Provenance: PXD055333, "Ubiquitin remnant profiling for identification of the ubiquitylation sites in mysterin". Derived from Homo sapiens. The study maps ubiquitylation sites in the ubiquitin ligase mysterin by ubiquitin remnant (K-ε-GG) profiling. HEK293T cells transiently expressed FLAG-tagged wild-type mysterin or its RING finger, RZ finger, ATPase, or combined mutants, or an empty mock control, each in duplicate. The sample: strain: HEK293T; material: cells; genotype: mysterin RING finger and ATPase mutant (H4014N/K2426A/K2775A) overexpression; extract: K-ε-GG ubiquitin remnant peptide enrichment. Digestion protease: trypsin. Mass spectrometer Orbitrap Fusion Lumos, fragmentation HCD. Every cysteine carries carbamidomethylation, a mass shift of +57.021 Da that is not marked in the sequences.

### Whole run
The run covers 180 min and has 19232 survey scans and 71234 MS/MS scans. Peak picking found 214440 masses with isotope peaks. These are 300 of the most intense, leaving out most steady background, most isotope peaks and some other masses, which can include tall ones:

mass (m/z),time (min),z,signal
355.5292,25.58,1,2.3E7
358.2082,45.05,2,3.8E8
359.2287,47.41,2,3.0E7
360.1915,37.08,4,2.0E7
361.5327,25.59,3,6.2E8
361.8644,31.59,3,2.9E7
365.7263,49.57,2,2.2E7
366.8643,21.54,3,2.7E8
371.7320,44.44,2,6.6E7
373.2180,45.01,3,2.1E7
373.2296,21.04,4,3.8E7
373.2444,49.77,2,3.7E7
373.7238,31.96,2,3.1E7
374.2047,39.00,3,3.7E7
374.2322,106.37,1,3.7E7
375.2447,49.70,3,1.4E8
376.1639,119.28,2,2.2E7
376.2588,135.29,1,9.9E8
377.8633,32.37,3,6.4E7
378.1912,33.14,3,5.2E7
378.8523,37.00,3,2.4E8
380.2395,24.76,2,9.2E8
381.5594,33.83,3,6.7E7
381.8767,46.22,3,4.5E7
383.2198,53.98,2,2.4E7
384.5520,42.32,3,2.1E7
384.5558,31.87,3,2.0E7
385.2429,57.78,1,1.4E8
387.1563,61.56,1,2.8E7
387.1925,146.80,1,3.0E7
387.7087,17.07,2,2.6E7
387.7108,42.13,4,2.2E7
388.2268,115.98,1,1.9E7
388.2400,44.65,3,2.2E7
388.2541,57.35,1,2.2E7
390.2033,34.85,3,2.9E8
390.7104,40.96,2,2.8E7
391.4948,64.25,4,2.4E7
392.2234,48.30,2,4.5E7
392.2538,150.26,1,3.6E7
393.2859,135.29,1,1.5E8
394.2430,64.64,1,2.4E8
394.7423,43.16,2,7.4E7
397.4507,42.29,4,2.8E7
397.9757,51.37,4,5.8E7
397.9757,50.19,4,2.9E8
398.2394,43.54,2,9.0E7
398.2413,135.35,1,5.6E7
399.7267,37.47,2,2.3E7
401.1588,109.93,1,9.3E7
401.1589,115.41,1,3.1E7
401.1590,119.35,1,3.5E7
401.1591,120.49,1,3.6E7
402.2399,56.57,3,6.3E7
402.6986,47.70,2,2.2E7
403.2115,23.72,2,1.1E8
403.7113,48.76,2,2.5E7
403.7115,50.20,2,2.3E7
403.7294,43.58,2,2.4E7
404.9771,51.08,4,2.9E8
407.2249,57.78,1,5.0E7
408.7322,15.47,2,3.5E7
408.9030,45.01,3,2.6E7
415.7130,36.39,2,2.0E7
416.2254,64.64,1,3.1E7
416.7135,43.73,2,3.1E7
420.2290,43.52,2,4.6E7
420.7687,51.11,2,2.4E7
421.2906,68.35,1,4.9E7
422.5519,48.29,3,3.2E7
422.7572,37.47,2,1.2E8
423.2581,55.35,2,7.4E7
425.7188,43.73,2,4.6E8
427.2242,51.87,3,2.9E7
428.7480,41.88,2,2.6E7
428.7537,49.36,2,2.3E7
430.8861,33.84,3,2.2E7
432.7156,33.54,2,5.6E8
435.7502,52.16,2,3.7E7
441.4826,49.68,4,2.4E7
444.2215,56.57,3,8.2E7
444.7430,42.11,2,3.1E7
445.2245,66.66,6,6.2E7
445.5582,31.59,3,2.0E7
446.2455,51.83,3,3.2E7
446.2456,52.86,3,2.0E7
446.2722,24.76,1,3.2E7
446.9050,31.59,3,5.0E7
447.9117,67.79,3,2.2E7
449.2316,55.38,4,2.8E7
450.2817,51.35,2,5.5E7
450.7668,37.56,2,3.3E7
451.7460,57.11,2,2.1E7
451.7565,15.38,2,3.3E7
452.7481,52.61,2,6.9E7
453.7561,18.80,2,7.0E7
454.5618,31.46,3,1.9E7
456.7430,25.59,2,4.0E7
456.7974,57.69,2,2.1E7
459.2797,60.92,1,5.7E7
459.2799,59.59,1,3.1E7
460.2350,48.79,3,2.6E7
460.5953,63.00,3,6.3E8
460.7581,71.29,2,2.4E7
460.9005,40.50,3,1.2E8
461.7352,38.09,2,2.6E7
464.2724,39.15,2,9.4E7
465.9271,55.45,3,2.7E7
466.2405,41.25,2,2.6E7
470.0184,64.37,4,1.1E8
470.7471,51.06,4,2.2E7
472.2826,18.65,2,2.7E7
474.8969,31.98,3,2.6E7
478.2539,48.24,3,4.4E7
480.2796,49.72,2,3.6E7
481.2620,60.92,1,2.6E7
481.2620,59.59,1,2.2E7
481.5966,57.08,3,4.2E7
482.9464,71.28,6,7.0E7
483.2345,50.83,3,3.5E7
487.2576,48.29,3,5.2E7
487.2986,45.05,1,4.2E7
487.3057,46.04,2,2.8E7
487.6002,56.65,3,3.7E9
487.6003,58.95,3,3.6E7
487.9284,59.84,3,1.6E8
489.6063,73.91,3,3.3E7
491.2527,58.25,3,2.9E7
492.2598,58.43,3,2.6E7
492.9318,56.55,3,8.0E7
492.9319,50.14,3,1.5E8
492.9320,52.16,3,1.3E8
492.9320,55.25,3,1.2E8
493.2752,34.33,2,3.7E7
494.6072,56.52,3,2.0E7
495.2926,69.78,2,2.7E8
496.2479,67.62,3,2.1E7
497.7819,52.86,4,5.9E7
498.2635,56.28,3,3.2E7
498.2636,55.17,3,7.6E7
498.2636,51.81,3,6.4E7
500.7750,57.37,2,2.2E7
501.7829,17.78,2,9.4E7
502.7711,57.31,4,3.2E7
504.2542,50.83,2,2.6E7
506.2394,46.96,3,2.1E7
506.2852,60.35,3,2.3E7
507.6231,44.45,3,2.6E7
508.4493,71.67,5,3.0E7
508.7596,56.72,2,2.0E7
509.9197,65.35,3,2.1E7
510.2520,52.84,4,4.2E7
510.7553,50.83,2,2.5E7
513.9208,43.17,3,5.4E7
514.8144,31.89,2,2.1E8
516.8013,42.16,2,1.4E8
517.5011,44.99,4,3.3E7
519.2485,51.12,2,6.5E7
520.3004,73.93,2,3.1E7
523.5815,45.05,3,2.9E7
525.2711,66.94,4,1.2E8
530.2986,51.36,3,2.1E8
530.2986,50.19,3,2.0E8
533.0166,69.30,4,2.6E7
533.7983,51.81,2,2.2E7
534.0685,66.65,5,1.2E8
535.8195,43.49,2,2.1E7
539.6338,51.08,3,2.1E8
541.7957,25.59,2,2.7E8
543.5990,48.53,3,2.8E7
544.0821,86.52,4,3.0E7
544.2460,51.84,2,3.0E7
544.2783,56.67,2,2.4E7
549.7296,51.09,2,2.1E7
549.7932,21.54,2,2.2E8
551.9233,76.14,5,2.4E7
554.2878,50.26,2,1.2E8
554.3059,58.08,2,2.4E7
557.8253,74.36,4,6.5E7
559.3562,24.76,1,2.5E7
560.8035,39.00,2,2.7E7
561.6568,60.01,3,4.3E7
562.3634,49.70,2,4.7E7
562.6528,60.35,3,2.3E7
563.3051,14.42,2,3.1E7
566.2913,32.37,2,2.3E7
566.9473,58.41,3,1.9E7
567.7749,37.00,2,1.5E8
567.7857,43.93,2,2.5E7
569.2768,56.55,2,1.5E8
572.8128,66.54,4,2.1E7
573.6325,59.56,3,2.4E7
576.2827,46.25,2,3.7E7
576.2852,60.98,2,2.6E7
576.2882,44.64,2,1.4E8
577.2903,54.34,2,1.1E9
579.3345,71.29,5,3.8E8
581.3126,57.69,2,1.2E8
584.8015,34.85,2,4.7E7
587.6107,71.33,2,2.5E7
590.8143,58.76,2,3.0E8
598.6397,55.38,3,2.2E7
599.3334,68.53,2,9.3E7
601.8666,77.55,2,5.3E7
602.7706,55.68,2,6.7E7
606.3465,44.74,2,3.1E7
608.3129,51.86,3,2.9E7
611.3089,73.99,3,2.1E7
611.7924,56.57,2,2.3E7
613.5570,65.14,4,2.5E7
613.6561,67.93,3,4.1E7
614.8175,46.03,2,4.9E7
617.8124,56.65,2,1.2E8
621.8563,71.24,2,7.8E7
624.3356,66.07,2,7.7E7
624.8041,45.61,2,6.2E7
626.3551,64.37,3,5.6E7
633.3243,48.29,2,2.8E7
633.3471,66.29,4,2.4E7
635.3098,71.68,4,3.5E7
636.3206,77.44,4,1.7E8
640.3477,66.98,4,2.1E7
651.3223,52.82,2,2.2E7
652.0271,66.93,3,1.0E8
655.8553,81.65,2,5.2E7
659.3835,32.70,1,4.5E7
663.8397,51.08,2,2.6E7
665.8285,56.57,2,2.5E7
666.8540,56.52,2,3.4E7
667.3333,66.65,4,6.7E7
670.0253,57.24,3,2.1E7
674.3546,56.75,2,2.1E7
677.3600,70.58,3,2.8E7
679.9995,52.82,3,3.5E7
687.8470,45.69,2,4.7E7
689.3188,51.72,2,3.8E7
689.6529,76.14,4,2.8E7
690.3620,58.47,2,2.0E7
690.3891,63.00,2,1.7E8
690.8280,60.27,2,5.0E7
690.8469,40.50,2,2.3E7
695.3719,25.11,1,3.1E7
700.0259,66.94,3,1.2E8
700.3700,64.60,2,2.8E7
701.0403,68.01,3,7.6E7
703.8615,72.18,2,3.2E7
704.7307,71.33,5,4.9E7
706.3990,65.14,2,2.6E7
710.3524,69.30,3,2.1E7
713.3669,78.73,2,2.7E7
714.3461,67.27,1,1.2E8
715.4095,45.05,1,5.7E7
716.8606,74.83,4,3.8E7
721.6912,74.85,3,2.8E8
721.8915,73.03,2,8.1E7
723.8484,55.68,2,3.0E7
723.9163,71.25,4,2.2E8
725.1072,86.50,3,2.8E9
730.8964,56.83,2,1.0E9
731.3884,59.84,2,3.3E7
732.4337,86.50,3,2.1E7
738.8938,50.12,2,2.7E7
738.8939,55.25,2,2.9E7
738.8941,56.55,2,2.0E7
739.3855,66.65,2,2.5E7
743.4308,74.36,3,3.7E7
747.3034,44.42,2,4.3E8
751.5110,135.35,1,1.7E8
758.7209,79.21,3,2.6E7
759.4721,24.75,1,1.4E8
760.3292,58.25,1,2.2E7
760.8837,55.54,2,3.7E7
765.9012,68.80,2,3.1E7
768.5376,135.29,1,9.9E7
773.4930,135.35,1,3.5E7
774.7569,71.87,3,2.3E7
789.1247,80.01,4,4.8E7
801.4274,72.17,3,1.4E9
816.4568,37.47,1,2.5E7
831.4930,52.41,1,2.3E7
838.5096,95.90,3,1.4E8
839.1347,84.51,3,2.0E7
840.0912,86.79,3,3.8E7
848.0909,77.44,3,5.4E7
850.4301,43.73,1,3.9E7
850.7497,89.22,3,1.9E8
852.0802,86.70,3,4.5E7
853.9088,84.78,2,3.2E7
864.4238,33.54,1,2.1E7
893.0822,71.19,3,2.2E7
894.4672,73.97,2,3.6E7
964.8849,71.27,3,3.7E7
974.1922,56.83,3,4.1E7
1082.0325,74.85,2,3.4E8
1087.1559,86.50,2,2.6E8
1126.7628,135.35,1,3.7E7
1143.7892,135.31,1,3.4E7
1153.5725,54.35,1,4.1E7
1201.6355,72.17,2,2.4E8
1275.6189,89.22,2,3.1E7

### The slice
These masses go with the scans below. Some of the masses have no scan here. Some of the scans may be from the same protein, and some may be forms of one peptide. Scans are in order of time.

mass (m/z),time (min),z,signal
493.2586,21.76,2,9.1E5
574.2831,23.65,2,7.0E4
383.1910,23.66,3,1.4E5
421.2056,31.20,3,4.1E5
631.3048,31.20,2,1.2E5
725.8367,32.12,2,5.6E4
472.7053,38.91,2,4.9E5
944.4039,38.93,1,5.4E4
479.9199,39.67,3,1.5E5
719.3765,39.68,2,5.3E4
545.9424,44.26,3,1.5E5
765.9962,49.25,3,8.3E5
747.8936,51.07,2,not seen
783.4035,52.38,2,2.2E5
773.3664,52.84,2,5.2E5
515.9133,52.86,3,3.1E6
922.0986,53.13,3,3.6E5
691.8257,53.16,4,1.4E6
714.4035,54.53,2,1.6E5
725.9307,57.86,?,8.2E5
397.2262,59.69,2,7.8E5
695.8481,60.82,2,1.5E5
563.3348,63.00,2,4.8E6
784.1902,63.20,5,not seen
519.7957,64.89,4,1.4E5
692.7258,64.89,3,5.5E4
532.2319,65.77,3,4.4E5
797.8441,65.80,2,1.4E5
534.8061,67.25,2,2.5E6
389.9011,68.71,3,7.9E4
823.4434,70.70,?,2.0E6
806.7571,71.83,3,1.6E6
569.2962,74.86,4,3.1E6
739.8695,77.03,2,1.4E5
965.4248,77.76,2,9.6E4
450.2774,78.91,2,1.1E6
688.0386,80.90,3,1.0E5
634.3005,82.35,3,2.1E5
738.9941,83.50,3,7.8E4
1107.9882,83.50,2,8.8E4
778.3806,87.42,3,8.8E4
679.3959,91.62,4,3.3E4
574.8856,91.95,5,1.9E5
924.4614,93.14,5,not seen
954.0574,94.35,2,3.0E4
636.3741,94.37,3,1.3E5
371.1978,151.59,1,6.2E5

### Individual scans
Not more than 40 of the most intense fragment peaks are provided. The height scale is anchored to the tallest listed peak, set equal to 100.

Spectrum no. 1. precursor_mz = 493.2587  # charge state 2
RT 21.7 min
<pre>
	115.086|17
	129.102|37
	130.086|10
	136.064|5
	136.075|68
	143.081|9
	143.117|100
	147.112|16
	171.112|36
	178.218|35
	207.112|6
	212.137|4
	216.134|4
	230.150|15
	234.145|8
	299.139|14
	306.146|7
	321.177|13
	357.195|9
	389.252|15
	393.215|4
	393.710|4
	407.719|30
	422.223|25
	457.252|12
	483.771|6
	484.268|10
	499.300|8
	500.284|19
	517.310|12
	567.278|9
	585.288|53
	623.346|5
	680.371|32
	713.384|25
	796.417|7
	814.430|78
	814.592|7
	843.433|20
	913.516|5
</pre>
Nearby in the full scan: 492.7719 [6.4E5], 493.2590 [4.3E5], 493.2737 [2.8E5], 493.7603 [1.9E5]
Best match: AAYYQK[GG]K
Probability correct: 99%
Also possible: none
From: Syntaxin-12 (STX12, Q86Y82)
Annotation: y1 +K 147.112 | y2 +K[GG] 389.252 | y3 +Q 517.310 | y4 +Y 680.371 | y5 +Y 843.433 | y5++ 422.223 | b2 +AA 143.081 | b3 +Y 306.146 | y1-H2O 129.102 | y1-NH3 130.086 | y3-H2O 499.300 | y3-NH3 500.284 | a2 115.086 | imm(Y) 136.075
Likely co-fragmented peptide: AVTKYTSSK (2+, m/z 492.77): b2 171.112 | y2 234.145 | y3 321.177 | y5 585.288 | y6 713.384 | y7 814.430

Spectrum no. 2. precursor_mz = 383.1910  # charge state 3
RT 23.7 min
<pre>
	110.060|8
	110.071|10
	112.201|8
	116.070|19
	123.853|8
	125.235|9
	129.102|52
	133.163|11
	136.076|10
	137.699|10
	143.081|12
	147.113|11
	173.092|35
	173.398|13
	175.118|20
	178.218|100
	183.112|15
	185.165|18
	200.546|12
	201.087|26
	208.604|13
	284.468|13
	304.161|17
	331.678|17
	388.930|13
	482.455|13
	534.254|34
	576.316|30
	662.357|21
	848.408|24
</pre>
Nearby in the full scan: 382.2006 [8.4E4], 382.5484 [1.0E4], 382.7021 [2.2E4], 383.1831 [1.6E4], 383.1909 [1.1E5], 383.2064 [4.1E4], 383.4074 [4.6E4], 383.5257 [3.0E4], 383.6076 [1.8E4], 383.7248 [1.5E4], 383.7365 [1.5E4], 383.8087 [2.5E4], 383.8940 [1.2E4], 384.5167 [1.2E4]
Best match: AEVGEKTEER
Probability correct: 99%
Also possible: none
From: Lamina-associated polypeptide 2, isoforms beta/gamma (TMPO, P42167)
Annotation: y1 +R 175.118 | y2 +E 304.161 | y4 +TE 534.254 | y5 +K 662.357 | y5++ 331.678 | y7 +GE 848.408 | b2 +AE 201.087 | a2 173.092

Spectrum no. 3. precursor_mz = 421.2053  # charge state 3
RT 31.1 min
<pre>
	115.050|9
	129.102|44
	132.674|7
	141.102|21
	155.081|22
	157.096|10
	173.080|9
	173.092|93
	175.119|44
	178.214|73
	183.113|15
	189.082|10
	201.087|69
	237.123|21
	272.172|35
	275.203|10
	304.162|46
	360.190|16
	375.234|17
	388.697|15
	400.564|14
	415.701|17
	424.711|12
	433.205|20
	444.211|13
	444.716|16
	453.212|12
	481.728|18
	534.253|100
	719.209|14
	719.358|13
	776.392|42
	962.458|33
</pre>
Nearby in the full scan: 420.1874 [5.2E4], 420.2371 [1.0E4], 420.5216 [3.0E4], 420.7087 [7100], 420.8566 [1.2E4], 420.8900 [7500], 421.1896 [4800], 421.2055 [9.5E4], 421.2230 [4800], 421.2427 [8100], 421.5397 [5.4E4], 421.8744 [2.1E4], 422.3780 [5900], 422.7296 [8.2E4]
Relative to scan 2, this peptide measures about 114.04 Da heavier. Shared peaks include that scan's b2, y1, y2 and y4. Moved by the same mass, divided by the ion's charge: that scan's y5 to 776.392, y5++ to 388.697, y7 to 962.458.
Best match: AEVGEK[GG]TEER
Probability correct: 99%
Also possible: none
From: Lamina-associated polypeptide 2, isoforms beta/gamma (TMPO, P42167)
Annotation: y1 +R 175.119 | y2 +E 304.162 | y3 +E 433.205 | y4 +T 534.253 | y5 +K[GG] 776.392 | y5++ 388.697 | y6++ +E 453.212 | y7 +G 962.458 | y7++ 481.728 | b2 +AE 201.087 | y6-H2O++ 444.211 | a2 173.092 | internal VG-CO 129.102 | internal VG 157.096

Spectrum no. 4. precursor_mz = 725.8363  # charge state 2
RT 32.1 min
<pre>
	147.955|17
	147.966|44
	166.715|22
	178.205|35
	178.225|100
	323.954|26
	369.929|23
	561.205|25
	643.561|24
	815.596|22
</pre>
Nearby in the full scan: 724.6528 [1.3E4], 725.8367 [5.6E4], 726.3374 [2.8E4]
Best match: no peptide assigned

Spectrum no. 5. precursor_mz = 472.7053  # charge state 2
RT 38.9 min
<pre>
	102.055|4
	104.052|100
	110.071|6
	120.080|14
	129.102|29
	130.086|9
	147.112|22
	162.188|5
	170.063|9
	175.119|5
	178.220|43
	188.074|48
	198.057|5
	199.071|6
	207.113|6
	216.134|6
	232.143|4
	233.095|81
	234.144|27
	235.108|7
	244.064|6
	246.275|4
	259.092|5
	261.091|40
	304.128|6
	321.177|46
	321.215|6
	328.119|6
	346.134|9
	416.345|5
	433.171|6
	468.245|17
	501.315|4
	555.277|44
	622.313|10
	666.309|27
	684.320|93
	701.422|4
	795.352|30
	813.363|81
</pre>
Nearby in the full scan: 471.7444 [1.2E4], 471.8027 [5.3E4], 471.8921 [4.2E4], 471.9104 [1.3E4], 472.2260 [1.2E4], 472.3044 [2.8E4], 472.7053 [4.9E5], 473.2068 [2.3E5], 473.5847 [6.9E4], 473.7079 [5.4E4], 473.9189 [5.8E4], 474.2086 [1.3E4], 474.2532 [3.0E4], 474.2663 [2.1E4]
Best match: MEESFSSK
Probability correct: 99%
Also possible: none
From: Lamina-associated polypeptide 2, isoforms beta/gamma (TMPO, P42167)
Annotation: y1 +K 147.112 | y2 +S 234.144 | y3 +S 321.177 | y4 +F 468.245 | y5 +S 555.277 | y6 +E 684.320 | y7 +E 813.363 | b2 +ME 261.091 | y1-H2O 129.102 | y1-NH3 130.086 | y2-H2O 216.134 | y6-H2O 666.309 | y7-H2O 795.352 | a2 233.095 | internal SF-CO 207.113 | internal SF 235.108 | internal EE 259.092 | imm(E) 102.055 | imm(M) 104.052 | imm(F) 120.080

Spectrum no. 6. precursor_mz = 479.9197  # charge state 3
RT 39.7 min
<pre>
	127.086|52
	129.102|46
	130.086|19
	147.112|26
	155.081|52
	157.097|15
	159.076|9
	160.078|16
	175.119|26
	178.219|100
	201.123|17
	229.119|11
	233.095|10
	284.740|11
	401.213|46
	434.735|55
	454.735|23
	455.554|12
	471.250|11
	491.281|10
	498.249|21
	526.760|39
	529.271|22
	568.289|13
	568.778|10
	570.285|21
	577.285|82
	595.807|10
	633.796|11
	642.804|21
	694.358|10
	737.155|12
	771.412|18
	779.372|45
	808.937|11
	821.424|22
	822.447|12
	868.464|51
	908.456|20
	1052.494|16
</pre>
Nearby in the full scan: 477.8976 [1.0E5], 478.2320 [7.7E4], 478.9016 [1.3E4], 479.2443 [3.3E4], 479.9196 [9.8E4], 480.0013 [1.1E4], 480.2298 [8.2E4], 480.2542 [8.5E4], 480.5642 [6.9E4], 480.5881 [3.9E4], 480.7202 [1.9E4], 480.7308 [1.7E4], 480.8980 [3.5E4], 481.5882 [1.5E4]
Best match: SPGGSALPK[GG]QPER
Probability correct: 99%
Also possible: none
From: Transmembrane protein 127 (TMEM127, O75204)
Annotation: y1 +R 175.119 | y3 +PE 401.213 | y4 +Q 529.271 | y5 +K[GG] 771.412 | y6 +P 868.464 | y6++ 434.735 | y7++ +L 491.281 | b7 570.285 | a2 157.097

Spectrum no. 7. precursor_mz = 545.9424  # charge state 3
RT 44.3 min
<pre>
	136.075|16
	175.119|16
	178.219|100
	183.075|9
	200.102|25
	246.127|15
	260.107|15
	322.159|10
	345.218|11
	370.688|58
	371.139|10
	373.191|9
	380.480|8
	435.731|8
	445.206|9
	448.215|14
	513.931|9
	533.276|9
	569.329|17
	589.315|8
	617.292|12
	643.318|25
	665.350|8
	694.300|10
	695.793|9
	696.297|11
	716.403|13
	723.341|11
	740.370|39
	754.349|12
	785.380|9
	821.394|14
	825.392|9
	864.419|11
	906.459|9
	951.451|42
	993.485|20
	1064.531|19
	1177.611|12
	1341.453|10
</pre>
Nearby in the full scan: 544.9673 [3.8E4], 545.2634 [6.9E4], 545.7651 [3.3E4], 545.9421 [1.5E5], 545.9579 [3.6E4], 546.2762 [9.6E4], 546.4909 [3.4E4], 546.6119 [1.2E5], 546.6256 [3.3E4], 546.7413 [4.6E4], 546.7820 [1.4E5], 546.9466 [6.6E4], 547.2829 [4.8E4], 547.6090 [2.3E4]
Best match: AQVCLISSSK[GG]SGER
Probability correct: 99%
Also possible: none
From: General transcription factor 3C polypeptide 3 (GTF3C3, Q9Y5Q9)
Annotation: y1 +R 175.119 | y4 +SGE 448.215 | y7 +SSK[GG] 864.419 | y8 +S 951.451 | y9 +I 1064.531 | y10 +L 1177.611 | y10++ 589.315 | b2 +AQ 200.102 | b2-NH3 183.075 | internal VCL 373.191

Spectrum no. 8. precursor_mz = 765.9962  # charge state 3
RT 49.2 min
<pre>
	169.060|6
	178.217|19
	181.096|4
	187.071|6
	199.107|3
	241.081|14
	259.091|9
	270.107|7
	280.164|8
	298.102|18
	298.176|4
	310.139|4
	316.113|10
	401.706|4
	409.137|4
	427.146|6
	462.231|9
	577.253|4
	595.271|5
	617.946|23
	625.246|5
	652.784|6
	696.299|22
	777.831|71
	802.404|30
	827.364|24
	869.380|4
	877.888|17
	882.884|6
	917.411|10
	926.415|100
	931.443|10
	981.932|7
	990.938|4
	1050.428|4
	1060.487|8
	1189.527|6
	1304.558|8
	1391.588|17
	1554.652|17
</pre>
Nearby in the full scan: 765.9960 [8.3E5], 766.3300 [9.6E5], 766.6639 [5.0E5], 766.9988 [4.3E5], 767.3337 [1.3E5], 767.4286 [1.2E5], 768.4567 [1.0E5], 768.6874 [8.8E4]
Best match: EGEEPTVYSDEEEPKDESAR
Probability correct: 99%
Also possible: none
From: Membrane-associated progesterone receptor component 1 (PGRMC1, O00264)
Annotation: y4 462.231 | y5 +D 577.253 | y7 +PK 802.404 | y7++ 401.706 | y8 +E 931.443 | y9 +E 1060.487 | y10 +E 1189.527 | y10++ 595.271 | y11 +D 1304.558 | y11++ 652.784 | y12 +S 1391.588 | y12++ 696.299 | y13 +Y 1554.652 | y13++ 777.831 | y14++ +V 827.364 | y15++ +T 877.888 | y16++ +P 926.415 | y17++ +E 990.938 | b2 +EG 187.071 | b3 +E 316.113 | y15-NH3++ 869.380 | y16-H2O++ 917.411 | y17-H2O++ 981.932 | b2-H2O 169.060 | b3-H2O 298.102 | b4-H2O 427.146 | b6-H2O 625.246 | internal PT-H2O 181.096 | internal PT 199.107 | internal EE-H2O 241.081 | internal EE 259.091 | internal PTV-H2O 280.164 | internal PTV 298.176

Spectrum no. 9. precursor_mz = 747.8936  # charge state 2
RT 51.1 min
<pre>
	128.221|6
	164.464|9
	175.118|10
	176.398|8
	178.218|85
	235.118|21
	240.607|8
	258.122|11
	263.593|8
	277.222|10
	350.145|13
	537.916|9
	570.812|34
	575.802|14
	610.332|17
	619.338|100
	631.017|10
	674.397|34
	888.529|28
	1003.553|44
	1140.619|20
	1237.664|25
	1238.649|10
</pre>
Best match: AWPHDTIGSLK[GG]R
Probability correct: 99%
Also possible: none
From: Transmembrane and ubiquitin-like domain-containing protein 1 (TMUB1, Q9BVT8)
Annotation: y1 +R 175.118 | y5 674.397 | y7 +TI 888.529 | y8 +D 1003.553 | y9 +H 1140.619 | y9++ 570.812 | y10 +P 1237.664 | y10++ 619.338 | b2 +AW 258.122 | y10-H2O++ 610.332 | internal PH 235.118 | internal PHD 350.145

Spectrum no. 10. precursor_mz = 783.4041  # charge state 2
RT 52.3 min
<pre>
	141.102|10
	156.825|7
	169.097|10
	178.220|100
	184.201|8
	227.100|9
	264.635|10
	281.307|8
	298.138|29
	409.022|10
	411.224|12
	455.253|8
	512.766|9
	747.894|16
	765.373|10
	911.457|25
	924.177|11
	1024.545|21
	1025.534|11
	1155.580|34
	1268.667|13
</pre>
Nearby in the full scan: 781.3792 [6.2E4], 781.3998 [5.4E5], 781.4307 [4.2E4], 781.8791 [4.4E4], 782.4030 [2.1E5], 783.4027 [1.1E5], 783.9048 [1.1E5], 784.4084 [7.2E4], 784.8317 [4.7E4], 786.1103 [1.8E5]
Best match: APEIMLNSK[GG]GYTK
Probability correct: 75%
Also possible: APEIMLNSKGYTK[GG] (20%)
The fragments leave the site open.
From: Mitogen-activated protein kinase 3 (MAPK3, P27361) (or a close relative)
Annotation (first sequence): y7 911.457 | y8 +L 1024.545 | y10 +IM 1268.667 | y12++ +PE 747.894 | b2 +AP 169.097 | b3 +E 298.138 | b4 +I 411.224 | b10 1155.580 | a2 141.102

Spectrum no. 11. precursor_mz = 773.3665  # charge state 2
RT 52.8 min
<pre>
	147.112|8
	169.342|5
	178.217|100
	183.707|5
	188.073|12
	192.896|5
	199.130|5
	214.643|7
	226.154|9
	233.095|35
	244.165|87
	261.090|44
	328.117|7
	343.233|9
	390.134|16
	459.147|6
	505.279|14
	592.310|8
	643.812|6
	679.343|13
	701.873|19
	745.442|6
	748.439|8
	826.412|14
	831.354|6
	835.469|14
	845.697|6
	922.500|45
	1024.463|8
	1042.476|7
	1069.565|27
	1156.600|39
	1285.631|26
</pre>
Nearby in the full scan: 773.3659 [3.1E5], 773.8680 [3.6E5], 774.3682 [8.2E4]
Compared with scan 5, the neutral mass is about 601.32 Da heavier. The peaks in common include that scan's b2 and y1. Shifted by that mass: that scan's y2 to 835.469 (y6 here), y3 to 922.500 (y7 here), y4 to 1069.565 (y8 here), y5 to 1156.600 (y9 here), y6 to 1285.631 (y10 here).
Best match: MEESFSSK[GG]YVPK
Probability correct: 99%
Also possible: none
From: Lamina-associated polypeptide 2, isoforms beta/gamma (TMPO, P42167)
Annotation: y1 +K 147.112 | y2 +P 244.165 | y3 +V 343.233 | y5 +K[GG]Y 748.439 | y6 +S 835.469 | y7 +S 922.500 | y8 +F 1069.565 | y9 +S 1156.600 | y10 +E 1285.631 | b2 +ME 261.090 | b3 +E 390.134 | y2-H2O 226.154 | b4-H2O 459.147 | a2 233.095 | internal K[GG]YV 505.279 | internal SK[GG]YV 592.310

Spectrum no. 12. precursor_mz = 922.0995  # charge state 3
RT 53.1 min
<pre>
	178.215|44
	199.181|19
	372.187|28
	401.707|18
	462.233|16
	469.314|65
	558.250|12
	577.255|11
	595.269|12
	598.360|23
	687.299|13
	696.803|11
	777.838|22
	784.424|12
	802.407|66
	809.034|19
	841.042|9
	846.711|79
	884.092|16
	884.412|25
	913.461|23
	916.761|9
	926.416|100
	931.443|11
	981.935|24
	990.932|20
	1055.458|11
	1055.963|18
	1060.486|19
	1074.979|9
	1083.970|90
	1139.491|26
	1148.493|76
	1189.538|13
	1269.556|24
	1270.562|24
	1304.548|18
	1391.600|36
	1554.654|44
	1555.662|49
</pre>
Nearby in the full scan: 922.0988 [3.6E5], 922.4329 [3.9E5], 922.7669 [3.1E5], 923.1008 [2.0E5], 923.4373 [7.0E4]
Against scan 8, this peptide measures about 468.31 Da heavier. Shared peaks include that scan's y10, y10++, y11, y12, y13, y13++, y16++ and y17++. Shifted by that mass: that scan's b3 to 784.424 (b6 here).
Best match: LLK[GG]EGEEPTVYSDEEEPKDESAR
Probability correct: 99%
Also possible: none
From: Membrane-associated progesterone receptor component 1 (PGRMC1, O00264)
Annotation: y4 462.233 | y5 +D 577.255 | y7 +PK 802.407 | y7++ 401.707 | y8 +E 931.443 | y9 +E 1060.486 | y10 +E 1189.538 | y10++ 595.269 | y11 +D 1304.548 | y12 +S 1391.600 | y13 +Y 1554.654 | y13++ 777.838 | y16++ +PTV 926.416 | y17++ +E 990.932 | y18++ +E 1055.458 | y19++ +G 1083.970 | y20++ +E 1148.493 | y21++ +K[GG] 1269.556 | y21+++ 846.711 | b3 +LLK[GG] 469.314 | b4 +E 598.360 | b6 +GE 784.424 | b7 +E 913.461 | b16++ 981.935 | y12-H2O++ 687.299 | y19-H2O++ 1074.979 | y20-H2O++ 1139.491 | a2 199.181 | internal K[GG]E 372.187 | internal K[GG]EGE 558.250 | y18++ isotope 1055.963 | y13 isotope 1555.662

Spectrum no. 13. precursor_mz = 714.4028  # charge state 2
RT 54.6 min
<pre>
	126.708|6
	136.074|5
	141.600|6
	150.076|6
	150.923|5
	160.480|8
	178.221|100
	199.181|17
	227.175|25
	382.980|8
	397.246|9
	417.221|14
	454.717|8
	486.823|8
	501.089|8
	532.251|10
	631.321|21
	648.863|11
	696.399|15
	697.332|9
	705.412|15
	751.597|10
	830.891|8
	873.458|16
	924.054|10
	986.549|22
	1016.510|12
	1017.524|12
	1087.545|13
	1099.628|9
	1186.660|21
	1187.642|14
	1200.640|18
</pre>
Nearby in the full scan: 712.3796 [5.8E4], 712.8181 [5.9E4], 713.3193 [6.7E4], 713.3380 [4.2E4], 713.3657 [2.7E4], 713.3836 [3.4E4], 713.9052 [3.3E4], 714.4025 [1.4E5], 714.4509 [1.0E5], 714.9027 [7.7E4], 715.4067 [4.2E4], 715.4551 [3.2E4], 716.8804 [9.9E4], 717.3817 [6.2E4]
Best match: QLSILK[GG]VDQNR
Probability correct: 99%
Also possible: none
From: Protein scribble homolog (SCRIB, Q14160)
Annotation: y3 +QNR 417.221 | y4 +D 532.251 | y5 +V 631.321 | y6 +K[GG] 873.458 | y7 +L 986.549 | y8 +I 1099.628 | y9 +S 1186.660

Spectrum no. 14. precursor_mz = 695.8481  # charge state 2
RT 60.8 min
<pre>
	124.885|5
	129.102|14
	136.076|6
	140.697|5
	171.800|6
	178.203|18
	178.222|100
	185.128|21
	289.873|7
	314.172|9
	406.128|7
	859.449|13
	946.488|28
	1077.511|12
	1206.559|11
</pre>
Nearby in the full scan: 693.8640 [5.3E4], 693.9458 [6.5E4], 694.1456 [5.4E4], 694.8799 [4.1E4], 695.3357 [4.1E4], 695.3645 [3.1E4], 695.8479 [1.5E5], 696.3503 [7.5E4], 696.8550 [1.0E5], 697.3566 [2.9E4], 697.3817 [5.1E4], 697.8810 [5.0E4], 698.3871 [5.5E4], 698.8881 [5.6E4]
Best match: LAEMSLEQDNIK
Probability correct: 90%
Also possible: none
From: General transcription factor 3C polypeptide 3 (GTF3C3, Q9Y5Q9)
Annotation: y7 859.449 | y8 +S 946.488 | y9 +M 1077.511 | y10 +E 1206.559 | b2 +LA 185.128 | b3 +E 314.172 | y1-H2O 129.102

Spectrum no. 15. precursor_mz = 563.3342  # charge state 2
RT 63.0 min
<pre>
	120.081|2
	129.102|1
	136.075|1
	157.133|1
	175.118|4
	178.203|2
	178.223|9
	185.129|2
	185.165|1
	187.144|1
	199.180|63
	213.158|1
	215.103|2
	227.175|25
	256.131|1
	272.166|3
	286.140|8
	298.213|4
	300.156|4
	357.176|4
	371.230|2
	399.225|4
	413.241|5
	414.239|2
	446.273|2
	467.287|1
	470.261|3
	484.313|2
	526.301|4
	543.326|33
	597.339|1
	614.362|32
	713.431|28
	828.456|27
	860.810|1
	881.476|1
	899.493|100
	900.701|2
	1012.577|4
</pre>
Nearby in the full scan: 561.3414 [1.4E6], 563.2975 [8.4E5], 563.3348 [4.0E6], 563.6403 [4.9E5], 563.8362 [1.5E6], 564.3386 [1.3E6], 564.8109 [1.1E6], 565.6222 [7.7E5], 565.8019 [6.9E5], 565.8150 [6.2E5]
Best match: LIADVAPSAIR
Probability correct: 99%
Also possible: none
From: Flap endonuclease 1 (FEN1, P39748)
Annotation: y1 +R 175.118 | y4 +SAI 446.273 | y5 +P 543.326 | y5++ 272.166 | y6 +A 614.362 | y7 +V 713.431 | y8 +D 828.456 | y9 +A 899.493 | y10 +I 1012.577 | b2 +LI 227.175 | b3 +A 298.213 | b4 +D 413.241 | y5-NH3 526.301 | y6-NH3 597.339 | y9-H2O 881.476 | a2 199.180 | internal IA-CO 157.133 | internal IA 185.129 | internal DV 215.103 | internal APS 256.131 | internal ADV 286.140 | internal IAD 300.156 | internal ADVA 357.176 | internal IADV 399.225

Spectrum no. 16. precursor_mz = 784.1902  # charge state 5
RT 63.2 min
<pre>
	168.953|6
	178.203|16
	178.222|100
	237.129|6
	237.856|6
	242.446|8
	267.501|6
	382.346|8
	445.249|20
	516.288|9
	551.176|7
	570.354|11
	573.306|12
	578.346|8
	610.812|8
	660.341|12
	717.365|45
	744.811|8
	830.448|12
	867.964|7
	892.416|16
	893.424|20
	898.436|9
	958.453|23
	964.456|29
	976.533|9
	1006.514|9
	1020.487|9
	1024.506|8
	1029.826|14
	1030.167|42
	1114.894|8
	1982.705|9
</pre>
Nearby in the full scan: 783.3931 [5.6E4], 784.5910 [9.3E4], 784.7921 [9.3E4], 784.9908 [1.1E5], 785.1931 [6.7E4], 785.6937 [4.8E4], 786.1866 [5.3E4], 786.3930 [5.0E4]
Best match: NRPPLPAGTNSK[GG]GPPDFSSDEEREPTPVLGSGAAAAGR
Probability correct: 60%
Also possible: something unlisted (40%)
From: Lamina-associated polypeptide 2, isoforms beta/gamma (TMPO, P42167), if the peptide is right
Annotation: y5 445.249 | y6 +A 516.288 | y7 +G 573.306 | y8 +S 660.341 | y9 +G 717.365 | y10 +L 830.448 | b5 578.346 | b24+++ 898.436 | b26+++ +PT 964.456 | b28+++ +PV 1029.826 | y21-NH3++ 1020.487 | b28+++ isotope 1030.167

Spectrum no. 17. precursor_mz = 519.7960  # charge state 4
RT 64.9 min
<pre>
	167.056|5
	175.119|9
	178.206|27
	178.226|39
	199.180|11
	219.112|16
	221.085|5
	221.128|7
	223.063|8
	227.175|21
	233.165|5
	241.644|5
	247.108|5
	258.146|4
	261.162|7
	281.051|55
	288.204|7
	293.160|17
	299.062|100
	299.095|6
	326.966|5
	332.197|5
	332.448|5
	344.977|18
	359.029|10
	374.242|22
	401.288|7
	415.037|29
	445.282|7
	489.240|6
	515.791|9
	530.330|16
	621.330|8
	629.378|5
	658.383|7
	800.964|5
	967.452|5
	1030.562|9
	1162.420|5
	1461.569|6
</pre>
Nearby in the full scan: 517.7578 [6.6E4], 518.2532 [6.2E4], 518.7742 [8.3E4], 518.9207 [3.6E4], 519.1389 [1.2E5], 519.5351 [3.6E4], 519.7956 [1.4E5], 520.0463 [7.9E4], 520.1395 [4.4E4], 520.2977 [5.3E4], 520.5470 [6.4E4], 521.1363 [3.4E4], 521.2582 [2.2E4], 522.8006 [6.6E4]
Best match: IFTNTK[GG]VKPQFQEILR
Probability correct: 85%
Also possible: IFTNTKVK[GG]PQFQEILR (15%)
The fragments leave the site open.
From: RAB11-binding protein RELCH (RELCH, Q9P260)
Annotation (first sequence): y1 +R 175.119 | y2 +L 288.204 | y3 +I 401.288 | y4 +E 530.330 | y5 +Q 658.383 | y8 +PQF 1030.562 | y8++ 515.791 | y10++ +VK 629.378 | y12++ +TK[GG] 800.964 | b2 +IF 261.162 | a2 233.165

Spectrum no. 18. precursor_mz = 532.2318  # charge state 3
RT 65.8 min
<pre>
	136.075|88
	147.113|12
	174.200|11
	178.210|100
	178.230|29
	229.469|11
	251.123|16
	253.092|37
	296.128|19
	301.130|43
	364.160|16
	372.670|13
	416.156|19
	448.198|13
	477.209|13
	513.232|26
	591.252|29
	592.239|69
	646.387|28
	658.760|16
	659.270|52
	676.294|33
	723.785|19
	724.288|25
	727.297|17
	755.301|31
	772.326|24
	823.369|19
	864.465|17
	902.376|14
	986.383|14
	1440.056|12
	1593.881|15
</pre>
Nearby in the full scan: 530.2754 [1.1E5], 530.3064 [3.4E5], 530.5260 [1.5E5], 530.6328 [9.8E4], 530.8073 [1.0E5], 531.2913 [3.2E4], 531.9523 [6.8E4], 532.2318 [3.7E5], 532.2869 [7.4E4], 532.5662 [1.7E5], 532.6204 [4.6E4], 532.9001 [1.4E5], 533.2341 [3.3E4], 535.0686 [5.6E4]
Best match: QLHDDYFYHDEL
Probability correct: 90%
Also possible: none
From: Reticulocalbin-2 (RCN2, Q14257)
Annotation: y4 513.232 | y5 +Y 676.294 | y6 +F 823.369 | b6 772.326 | b4-NH3 477.209 | b5-H2O 591.252 | b5-NH3 592.239 | b5-H2O++ 296.128 | b6-NH3 755.301 | b7-NH3 902.376 | b10-H2O++ 658.760 | b10-NH3++ 659.270 | b11-NH3++ 723.785 | internal HD 253.092 | internal YH 301.130 | internal YHD 416.156 | internal FYH 448.198 | imm(Y) 136.075 | b11-NH3++ isotope 724.288

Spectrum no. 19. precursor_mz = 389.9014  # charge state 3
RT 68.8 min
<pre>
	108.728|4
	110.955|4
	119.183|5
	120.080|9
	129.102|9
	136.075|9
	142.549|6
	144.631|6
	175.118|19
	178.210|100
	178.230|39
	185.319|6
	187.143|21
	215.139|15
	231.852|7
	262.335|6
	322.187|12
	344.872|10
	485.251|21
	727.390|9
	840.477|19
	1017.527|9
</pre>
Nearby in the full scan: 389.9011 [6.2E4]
Best match: ITLLK[GG]YFR
Probability correct: 99%
Also possible: none
From: Serine/threonine-protein kinase PLK1 (PLK1, P53350)
Annotation: y1 +R 175.118 | y2 +F 322.187 | y3 +Y 485.251 | y4 +K[GG] 727.390 | y5 +L 840.477 | b2 +IT 215.139 | a2 187.143 | imm(F) 120.080 | imm(Y) 136.075

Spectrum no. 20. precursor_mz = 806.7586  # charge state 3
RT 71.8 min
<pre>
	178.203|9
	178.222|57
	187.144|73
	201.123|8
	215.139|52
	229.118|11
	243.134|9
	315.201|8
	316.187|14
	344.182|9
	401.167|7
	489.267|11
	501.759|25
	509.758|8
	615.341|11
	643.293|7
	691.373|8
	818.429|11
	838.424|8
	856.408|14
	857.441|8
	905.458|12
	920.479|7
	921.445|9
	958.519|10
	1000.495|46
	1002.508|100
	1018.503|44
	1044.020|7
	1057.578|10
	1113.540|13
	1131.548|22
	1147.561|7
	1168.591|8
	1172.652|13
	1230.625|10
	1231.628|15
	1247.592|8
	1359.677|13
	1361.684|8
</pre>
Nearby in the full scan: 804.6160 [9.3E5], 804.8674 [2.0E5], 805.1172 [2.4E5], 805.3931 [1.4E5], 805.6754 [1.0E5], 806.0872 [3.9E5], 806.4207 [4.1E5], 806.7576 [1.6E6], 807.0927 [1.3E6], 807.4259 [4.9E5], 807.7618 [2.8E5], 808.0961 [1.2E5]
Best match: AM[Oxidation]QRPETAATLKRTIEALMDR
Probability correct: 25%
Also possible: something unlisted (75%)
Annotation: y17++ 958.519 | b11-H2O 1168.591

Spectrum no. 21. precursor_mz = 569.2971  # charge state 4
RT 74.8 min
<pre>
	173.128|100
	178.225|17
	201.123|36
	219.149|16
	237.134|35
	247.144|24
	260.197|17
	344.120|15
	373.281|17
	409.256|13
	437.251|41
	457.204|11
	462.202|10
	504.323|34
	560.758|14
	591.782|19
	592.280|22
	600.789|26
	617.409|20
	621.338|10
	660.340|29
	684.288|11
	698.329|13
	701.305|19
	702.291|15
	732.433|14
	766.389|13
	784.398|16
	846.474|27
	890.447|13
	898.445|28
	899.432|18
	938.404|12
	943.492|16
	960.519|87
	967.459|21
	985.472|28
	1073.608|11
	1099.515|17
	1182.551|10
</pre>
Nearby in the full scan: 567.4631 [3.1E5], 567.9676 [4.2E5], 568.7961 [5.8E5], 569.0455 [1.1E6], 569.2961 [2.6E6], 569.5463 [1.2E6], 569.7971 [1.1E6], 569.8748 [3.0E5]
Best match: unknown

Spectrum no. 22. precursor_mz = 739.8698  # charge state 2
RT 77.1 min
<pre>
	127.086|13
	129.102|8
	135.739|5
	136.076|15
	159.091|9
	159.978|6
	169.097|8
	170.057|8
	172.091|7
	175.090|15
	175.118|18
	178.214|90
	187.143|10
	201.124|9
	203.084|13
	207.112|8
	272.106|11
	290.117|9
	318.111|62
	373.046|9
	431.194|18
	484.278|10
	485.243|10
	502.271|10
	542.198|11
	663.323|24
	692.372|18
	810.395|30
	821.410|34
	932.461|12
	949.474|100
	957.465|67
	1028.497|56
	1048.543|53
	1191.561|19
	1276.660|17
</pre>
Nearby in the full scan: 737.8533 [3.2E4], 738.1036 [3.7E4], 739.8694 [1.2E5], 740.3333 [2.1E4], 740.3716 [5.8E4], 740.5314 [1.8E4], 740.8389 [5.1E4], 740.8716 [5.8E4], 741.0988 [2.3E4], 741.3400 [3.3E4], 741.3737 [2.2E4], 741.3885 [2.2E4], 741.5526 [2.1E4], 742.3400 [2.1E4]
Best match: AMDLVQEEFLQR
Probability correct: 99%
Also possible: none
From: MYG1 exonuclease (MYG1, Q9HB07)
Annotation: y1 +R 175.118 | y5 692.372 | y6 +E 821.410 | y7 +Q 949.474 | y8 +V 1048.543 | y10 +DL 1276.660 | b2 +AM 203.084 | b3 +D 318.111 | b4 +L 431.194 | a2 175.090 | a3 290.117
Likely co-fragmented peptide: MSAYAFFVQTCR (2+, m/z 740.84): y5 663.323 | y6 810.395 | y7 957.465 | y8 1028.497 | y9 1191.561

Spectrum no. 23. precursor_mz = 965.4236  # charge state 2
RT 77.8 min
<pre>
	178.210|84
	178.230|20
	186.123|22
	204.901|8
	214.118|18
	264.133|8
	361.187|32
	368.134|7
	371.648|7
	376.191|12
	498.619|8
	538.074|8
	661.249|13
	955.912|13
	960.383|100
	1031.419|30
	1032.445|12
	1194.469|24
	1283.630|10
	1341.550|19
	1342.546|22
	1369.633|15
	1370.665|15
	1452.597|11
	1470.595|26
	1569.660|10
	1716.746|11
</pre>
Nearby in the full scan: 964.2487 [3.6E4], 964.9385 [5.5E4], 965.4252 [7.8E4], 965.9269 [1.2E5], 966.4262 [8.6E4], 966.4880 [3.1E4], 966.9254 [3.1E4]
Best match: no reliable match

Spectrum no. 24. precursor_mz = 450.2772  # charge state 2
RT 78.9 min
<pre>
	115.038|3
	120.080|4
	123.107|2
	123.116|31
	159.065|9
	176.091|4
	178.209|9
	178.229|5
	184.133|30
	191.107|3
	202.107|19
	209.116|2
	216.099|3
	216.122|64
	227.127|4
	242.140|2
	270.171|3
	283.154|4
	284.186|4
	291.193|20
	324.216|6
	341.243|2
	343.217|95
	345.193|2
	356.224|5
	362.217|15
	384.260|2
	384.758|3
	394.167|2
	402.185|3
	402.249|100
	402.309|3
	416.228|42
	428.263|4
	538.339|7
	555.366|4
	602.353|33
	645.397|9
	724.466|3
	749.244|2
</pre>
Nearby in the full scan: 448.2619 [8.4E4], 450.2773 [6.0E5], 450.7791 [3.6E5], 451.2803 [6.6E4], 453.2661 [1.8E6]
Best match: unknown

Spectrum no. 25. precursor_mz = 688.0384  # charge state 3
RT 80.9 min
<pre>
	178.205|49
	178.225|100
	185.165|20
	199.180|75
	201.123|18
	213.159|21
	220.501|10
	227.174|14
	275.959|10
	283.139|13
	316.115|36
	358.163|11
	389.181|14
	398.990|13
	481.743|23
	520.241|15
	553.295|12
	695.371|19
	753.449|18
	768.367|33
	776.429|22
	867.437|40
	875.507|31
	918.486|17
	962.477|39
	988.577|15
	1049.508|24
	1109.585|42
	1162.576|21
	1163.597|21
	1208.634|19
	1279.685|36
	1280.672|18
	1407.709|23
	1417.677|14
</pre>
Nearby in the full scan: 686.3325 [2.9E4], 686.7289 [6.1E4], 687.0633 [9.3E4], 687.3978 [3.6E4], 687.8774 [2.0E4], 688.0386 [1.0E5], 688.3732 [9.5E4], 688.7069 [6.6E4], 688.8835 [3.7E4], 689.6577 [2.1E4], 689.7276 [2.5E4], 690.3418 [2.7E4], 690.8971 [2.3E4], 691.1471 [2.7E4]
Best match: LLDEAIQAVK[GG]VQSFQMK
Probability correct: 90%
Also possible: none
From: Vacuolar protein sorting-associated protein 35 (VPS35, Q96QK1)
Annotation: y6 768.367 | y7 +V 867.437 | y8 +K[GG] 1109.585 | y9 +V 1208.634 | y10 +A 1279.685 | y15++ 918.486 | b2 +LL 227.174 | y3-NH3 389.181 | y11-H2O++ 695.371 | a2 199.180 | internal DEA 316.115 | internal LDE 358.163

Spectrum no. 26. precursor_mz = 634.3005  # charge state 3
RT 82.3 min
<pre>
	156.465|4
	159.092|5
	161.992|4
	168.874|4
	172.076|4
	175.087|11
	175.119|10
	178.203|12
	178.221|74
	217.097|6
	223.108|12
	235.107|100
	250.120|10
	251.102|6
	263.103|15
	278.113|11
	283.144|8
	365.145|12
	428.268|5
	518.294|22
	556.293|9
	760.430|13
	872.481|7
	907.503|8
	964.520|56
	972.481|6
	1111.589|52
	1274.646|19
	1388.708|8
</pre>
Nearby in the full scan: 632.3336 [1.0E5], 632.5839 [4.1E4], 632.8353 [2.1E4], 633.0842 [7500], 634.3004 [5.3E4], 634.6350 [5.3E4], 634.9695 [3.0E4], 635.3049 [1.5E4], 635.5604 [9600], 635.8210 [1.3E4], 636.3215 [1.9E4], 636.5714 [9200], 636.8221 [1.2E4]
Best match: DFSYNYFGFK[GG]TLER
Probability correct: 99%
Also possible: none
From: Ribonucleoside-diphosphate reductase large subunit (RRM1, P23921)
Annotation: y1 +R 175.119 | y4 +TLE 518.294 | y5 +K[GG] 760.430 | y6 +F 907.503 | y7 +G 964.520 | y8 +F 1111.589 | y8++ 556.293 | y9 +Y 1274.646 | b2 +DF 263.103 | a2 235.107 | internal SY-CO 223.108 | internal YN-CO 250.120 | internal SY 251.102 | internal YN 278.113 | internal SYN 365.145

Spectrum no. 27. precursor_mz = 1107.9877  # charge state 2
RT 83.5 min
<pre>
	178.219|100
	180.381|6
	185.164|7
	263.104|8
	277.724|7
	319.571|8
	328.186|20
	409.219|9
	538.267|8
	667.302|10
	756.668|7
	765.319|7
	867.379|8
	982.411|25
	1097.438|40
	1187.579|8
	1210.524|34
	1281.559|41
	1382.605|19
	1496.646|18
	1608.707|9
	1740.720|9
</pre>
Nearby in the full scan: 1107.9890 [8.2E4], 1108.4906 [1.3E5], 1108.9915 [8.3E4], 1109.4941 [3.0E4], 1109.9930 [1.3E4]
Best match: VIDFDENTALDDAEEESFR
Probability correct: 99%
Also possible: none
From: Reticulocalbin-2 (RCN2, Q14257)
Annotation: y3 +SFR 409.219 | y4 +E 538.267 | y5 +E 667.302 | y7 +AE 867.379 | y8 +D 982.411 | y9 +D 1097.438 | y10 +L 1210.524 | y11 +A 1281.559 | y12 +T 1382.605 | y13 +N 1496.646 | y15 +DE 1740.720 | b3 +VID 328.186 | a2 185.164 | internal DF 263.104

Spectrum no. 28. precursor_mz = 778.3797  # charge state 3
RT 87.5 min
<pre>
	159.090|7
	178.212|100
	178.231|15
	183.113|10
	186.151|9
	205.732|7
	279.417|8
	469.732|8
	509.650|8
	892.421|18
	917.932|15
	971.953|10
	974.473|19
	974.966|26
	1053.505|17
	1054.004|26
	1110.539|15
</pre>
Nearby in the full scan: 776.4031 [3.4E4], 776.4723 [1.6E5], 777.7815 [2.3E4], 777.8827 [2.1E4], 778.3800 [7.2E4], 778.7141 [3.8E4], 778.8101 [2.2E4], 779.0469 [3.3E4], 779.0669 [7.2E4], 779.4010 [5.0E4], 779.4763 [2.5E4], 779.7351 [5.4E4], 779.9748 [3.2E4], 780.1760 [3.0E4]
Best match: LNSAIIYDRDFSYNYFGFK
Probability correct: 90%
Also possible: none
From: Ribonucleoside-diphosphate reductase large subunit (RRM1, P23921)
Annotation: y7++ 469.732 | y14++ 917.932 | y15++ +I 974.473 | y17++ +SA 1053.505 | y18++ +N 1110.539 | y17++ isotope 1054.004

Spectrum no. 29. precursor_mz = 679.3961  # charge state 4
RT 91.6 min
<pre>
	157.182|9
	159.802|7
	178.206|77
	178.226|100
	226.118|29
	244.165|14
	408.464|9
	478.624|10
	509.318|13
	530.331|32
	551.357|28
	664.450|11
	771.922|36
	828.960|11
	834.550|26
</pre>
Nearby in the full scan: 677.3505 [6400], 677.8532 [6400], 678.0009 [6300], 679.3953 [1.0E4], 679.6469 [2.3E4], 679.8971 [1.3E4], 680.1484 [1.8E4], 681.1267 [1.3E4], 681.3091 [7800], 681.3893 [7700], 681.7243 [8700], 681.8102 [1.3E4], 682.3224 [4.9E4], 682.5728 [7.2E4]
Best match: SLK[GG]RPLEATFDLGIPQAVLPPLPK
Probability correct: 90%
Also possible: none
From: Muscleblind-like protein 1 (MBNL1, Q9NR56)
Annotation: y2 +PK 244.165 | y5 +PPL 551.357 | y6 +L 664.450 | y8 +AV 834.550 | y10++ +PQ 530.331 | b13++ 771.922

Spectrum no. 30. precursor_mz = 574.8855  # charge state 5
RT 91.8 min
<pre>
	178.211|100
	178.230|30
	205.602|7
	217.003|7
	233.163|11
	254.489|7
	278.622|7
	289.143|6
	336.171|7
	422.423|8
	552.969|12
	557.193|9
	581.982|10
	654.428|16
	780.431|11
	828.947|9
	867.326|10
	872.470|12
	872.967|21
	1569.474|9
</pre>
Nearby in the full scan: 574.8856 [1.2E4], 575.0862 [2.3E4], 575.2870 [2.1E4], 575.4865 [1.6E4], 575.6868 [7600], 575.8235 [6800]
Best match: VHCCFYFISPFGHGLKPLDVAFMK
Probability correct: 60%
Also possible: something unlisted (40%)
From: Septin-2 (SEPTIN2, Q15019), if the peptide is right
Annotation: y14++ 780.431 | y15++ +P 828.947 | y15+++ 552.969 | y16++ +S 872.470 | y16+++ 581.982 | b4 557.193 | b6 +FY 867.326 | y16++ isotope 872.967

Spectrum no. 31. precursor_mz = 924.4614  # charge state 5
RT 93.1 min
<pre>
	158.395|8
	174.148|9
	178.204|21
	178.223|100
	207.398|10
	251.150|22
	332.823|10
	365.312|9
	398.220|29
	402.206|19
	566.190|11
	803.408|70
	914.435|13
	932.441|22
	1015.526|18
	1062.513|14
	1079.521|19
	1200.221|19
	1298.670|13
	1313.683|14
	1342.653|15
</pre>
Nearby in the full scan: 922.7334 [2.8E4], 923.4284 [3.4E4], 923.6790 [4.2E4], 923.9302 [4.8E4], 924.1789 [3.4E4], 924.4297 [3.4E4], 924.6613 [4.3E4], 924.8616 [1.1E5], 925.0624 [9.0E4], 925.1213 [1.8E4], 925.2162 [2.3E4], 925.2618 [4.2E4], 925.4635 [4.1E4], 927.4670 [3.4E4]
Best match: IHFPLATYAPVISAEK[GG]AYHEQLSVAEITNACFEPANQM[Oxidation]VK
Probability correct: 60%
Also possible: something unlisted (40%)
From: Tubulin alpha-1A chain (TUBA1A, Q71U36) (or a close relative), if the peptide is right
Annotation: y7 803.408 | y7++ 402.206 | y8 +E 932.441 | y9 +F 1079.521 | b2 +IH 251.150 | b3 +F 398.220 | y8-H2O 914.435 | y9-CH4SO 1015.526

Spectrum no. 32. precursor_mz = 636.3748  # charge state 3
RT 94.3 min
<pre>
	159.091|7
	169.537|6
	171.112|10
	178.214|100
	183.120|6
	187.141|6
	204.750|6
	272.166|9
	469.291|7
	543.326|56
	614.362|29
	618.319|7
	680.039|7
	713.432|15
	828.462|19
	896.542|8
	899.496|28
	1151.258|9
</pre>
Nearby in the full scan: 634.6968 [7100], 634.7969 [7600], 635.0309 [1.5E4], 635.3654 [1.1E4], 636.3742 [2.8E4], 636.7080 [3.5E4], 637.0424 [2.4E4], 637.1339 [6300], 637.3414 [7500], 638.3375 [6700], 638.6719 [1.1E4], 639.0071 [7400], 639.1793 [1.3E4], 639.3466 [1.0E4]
Compared with scan 15, this peptide measures about 781.45 Da heavier. Shared peaks include that scan's y5, y5++, y6, y7, y8 and y9.
Best match: GIQGLAK[GG]LIADVAPSAIR
Probability correct: 90%
Also possible: none
From: Flap endonuclease 1 (FEN1, P39748)
Annotation: y5 543.326 | y5++ 272.166 | y6 +A 614.362 | y7 +V 713.432 | y8 +D 828.462 | y9 +A 899.496 | b2 +GI 171.112

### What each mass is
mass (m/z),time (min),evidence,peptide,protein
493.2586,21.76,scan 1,AAYYQK[GG]K,STX12
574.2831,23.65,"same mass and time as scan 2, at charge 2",AEVGEKTEER,TMPO
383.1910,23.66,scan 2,AEVGEKTEER,TMPO
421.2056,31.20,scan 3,AEVGEK[GG]TEER,TMPO
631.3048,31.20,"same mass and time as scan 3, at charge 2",AEVGEK[GG]TEER,TMPO
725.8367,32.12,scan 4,unknown,-
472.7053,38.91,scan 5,MEESFSSK,TMPO
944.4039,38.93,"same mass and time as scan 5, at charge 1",MEESFSSK,TMPO
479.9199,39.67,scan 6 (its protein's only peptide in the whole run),SPGGSALPK[GG]QPER,TMEM127 (rests on one peptide)
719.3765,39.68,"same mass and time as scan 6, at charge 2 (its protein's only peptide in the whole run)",SPGGSALPK[GG]QPER,TMEM127 (rests on one peptide)
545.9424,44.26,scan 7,AQVCLISSSK[GG]SGER,GTF3C3
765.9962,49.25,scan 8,EGEEPTVYSDEEEPKDESAR,PGRMC1
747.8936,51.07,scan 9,AWPHDTIGSLK[GG]R,TMUB1
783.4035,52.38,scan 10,APEIMLNSK[GG]GYTK (site uncertain),MAPK3 (or a close relative)
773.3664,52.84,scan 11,MEESFSSK[GG]YVPK,TMPO
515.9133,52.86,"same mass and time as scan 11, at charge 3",MEESFSSK[GG]YVPK,TMPO
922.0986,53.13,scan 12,LLK[GG]EGEEPTVYSDEEEPKDESAR,PGRMC1
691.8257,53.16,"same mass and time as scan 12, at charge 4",LLK[GG]EGEEPTVYSDEEEPKDESAR,PGRMC1
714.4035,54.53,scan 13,QLSILK[GG]VDQNR,SCRIB
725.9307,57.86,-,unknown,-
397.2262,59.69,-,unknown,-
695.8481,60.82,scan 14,LAEMSLEQDNIK,GTF3C3
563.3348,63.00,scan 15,LIADVAPSAIR,FEN1
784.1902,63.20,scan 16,NRPPLPAGTNSK[GG]GPPDFSSDEEREPTPVLGSGAAAAGR (uncertain),"TMPO, if the peptide is right"
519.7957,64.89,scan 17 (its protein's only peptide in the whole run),IFTNTK[GG]VKPQFQEILR (site uncertain),RELCH (rests on one peptide)
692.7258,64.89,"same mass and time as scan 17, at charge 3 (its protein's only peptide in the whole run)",IFTNTK[GG]VKPQFQEILR (site uncertain),RELCH (rests on one peptide)
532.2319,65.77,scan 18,QLHDDYFYHDEL,RCN2
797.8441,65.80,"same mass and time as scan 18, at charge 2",QLHDDYFYHDEL,RCN2
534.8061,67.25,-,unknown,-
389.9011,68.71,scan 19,ITLLK[GG]YFR,PLK1
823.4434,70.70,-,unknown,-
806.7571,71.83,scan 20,AM[Oxidation]QRPETAATLKRTIEALMDR (only a guess),-
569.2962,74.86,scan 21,unknown,-
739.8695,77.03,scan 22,AMDLVQEEFLQR,MYG1
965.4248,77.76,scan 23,unknown,-
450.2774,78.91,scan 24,unknown,-
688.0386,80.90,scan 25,LLDEAIQAVK[GG]VQSFQMK,VPS35
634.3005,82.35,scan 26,DFSYNYFGFK[GG]TLER,RRM1
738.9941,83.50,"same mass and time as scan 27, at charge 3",VIDFDENTALDDAEEESFR,RCN2
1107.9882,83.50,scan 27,VIDFDENTALDDAEEESFR,RCN2
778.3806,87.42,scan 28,LNSAIIYDRDFSYNYFGFK,RRM1
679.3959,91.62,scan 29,SLK[GG]RPLEATFDLGIPQAVLPPLPK,MBNL1
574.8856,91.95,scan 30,VHCCFYFISPFGHGLKPLDVAFMK (uncertain),"SEPTIN2, if the peptide is right"
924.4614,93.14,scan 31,IHFPLATYAPVISAEK[GG]AYHEQLSVAEITNACFEPANQM[Oxidation]VK (uncertain),"TUBA1A (or a close relative), if the peptide is right"
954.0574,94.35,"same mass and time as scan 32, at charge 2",GIQGLAK[GG]LIADVAPSAIR,FEN1
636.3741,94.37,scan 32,GIQGLAK[GG]LIADVAPSAIR,FEN1
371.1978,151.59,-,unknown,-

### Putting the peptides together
- Scans 2, 3, 5 and 11: 3 peptides of Lamina-associated polypeptide 2, isoforms beta/gamma (TMPO, P42167). These scans cover residues 329-338 and 382-393 of its 454 residues. Scan 16 may belong here too.
- Scans 7 and 14: 2 peptides of General transcription factor 3C polypeptide 3 (GTF3C3, Q9Y5Q9). These scans cover residues 223-234 and 571-584 of its 886 residues.
- Scans 8 and 12: 2 peptides of Membrane-associated progesterone receptor component 1 (PGRMC1, O00264). These scans cover residues 170-192 of its 195 residues.
- Scans 15 and 32: 2 peptides of Flap endonuclease 1 (FEN1, P39748). These scans cover residues 2-19 of its 380 residues.
- Scans 18 and 27: 2 peptides of Reticulocalbin-2 (RCN2, Q14257). These scans cover residues 130-148 and 306-317 of its 317 residues.
- Scans 26 and 28: 2 peptides of Ribonucleoside-diphosphate reductase large subunit (RRM1, P23921). These scans cover residues 131-153 of its 792 residues.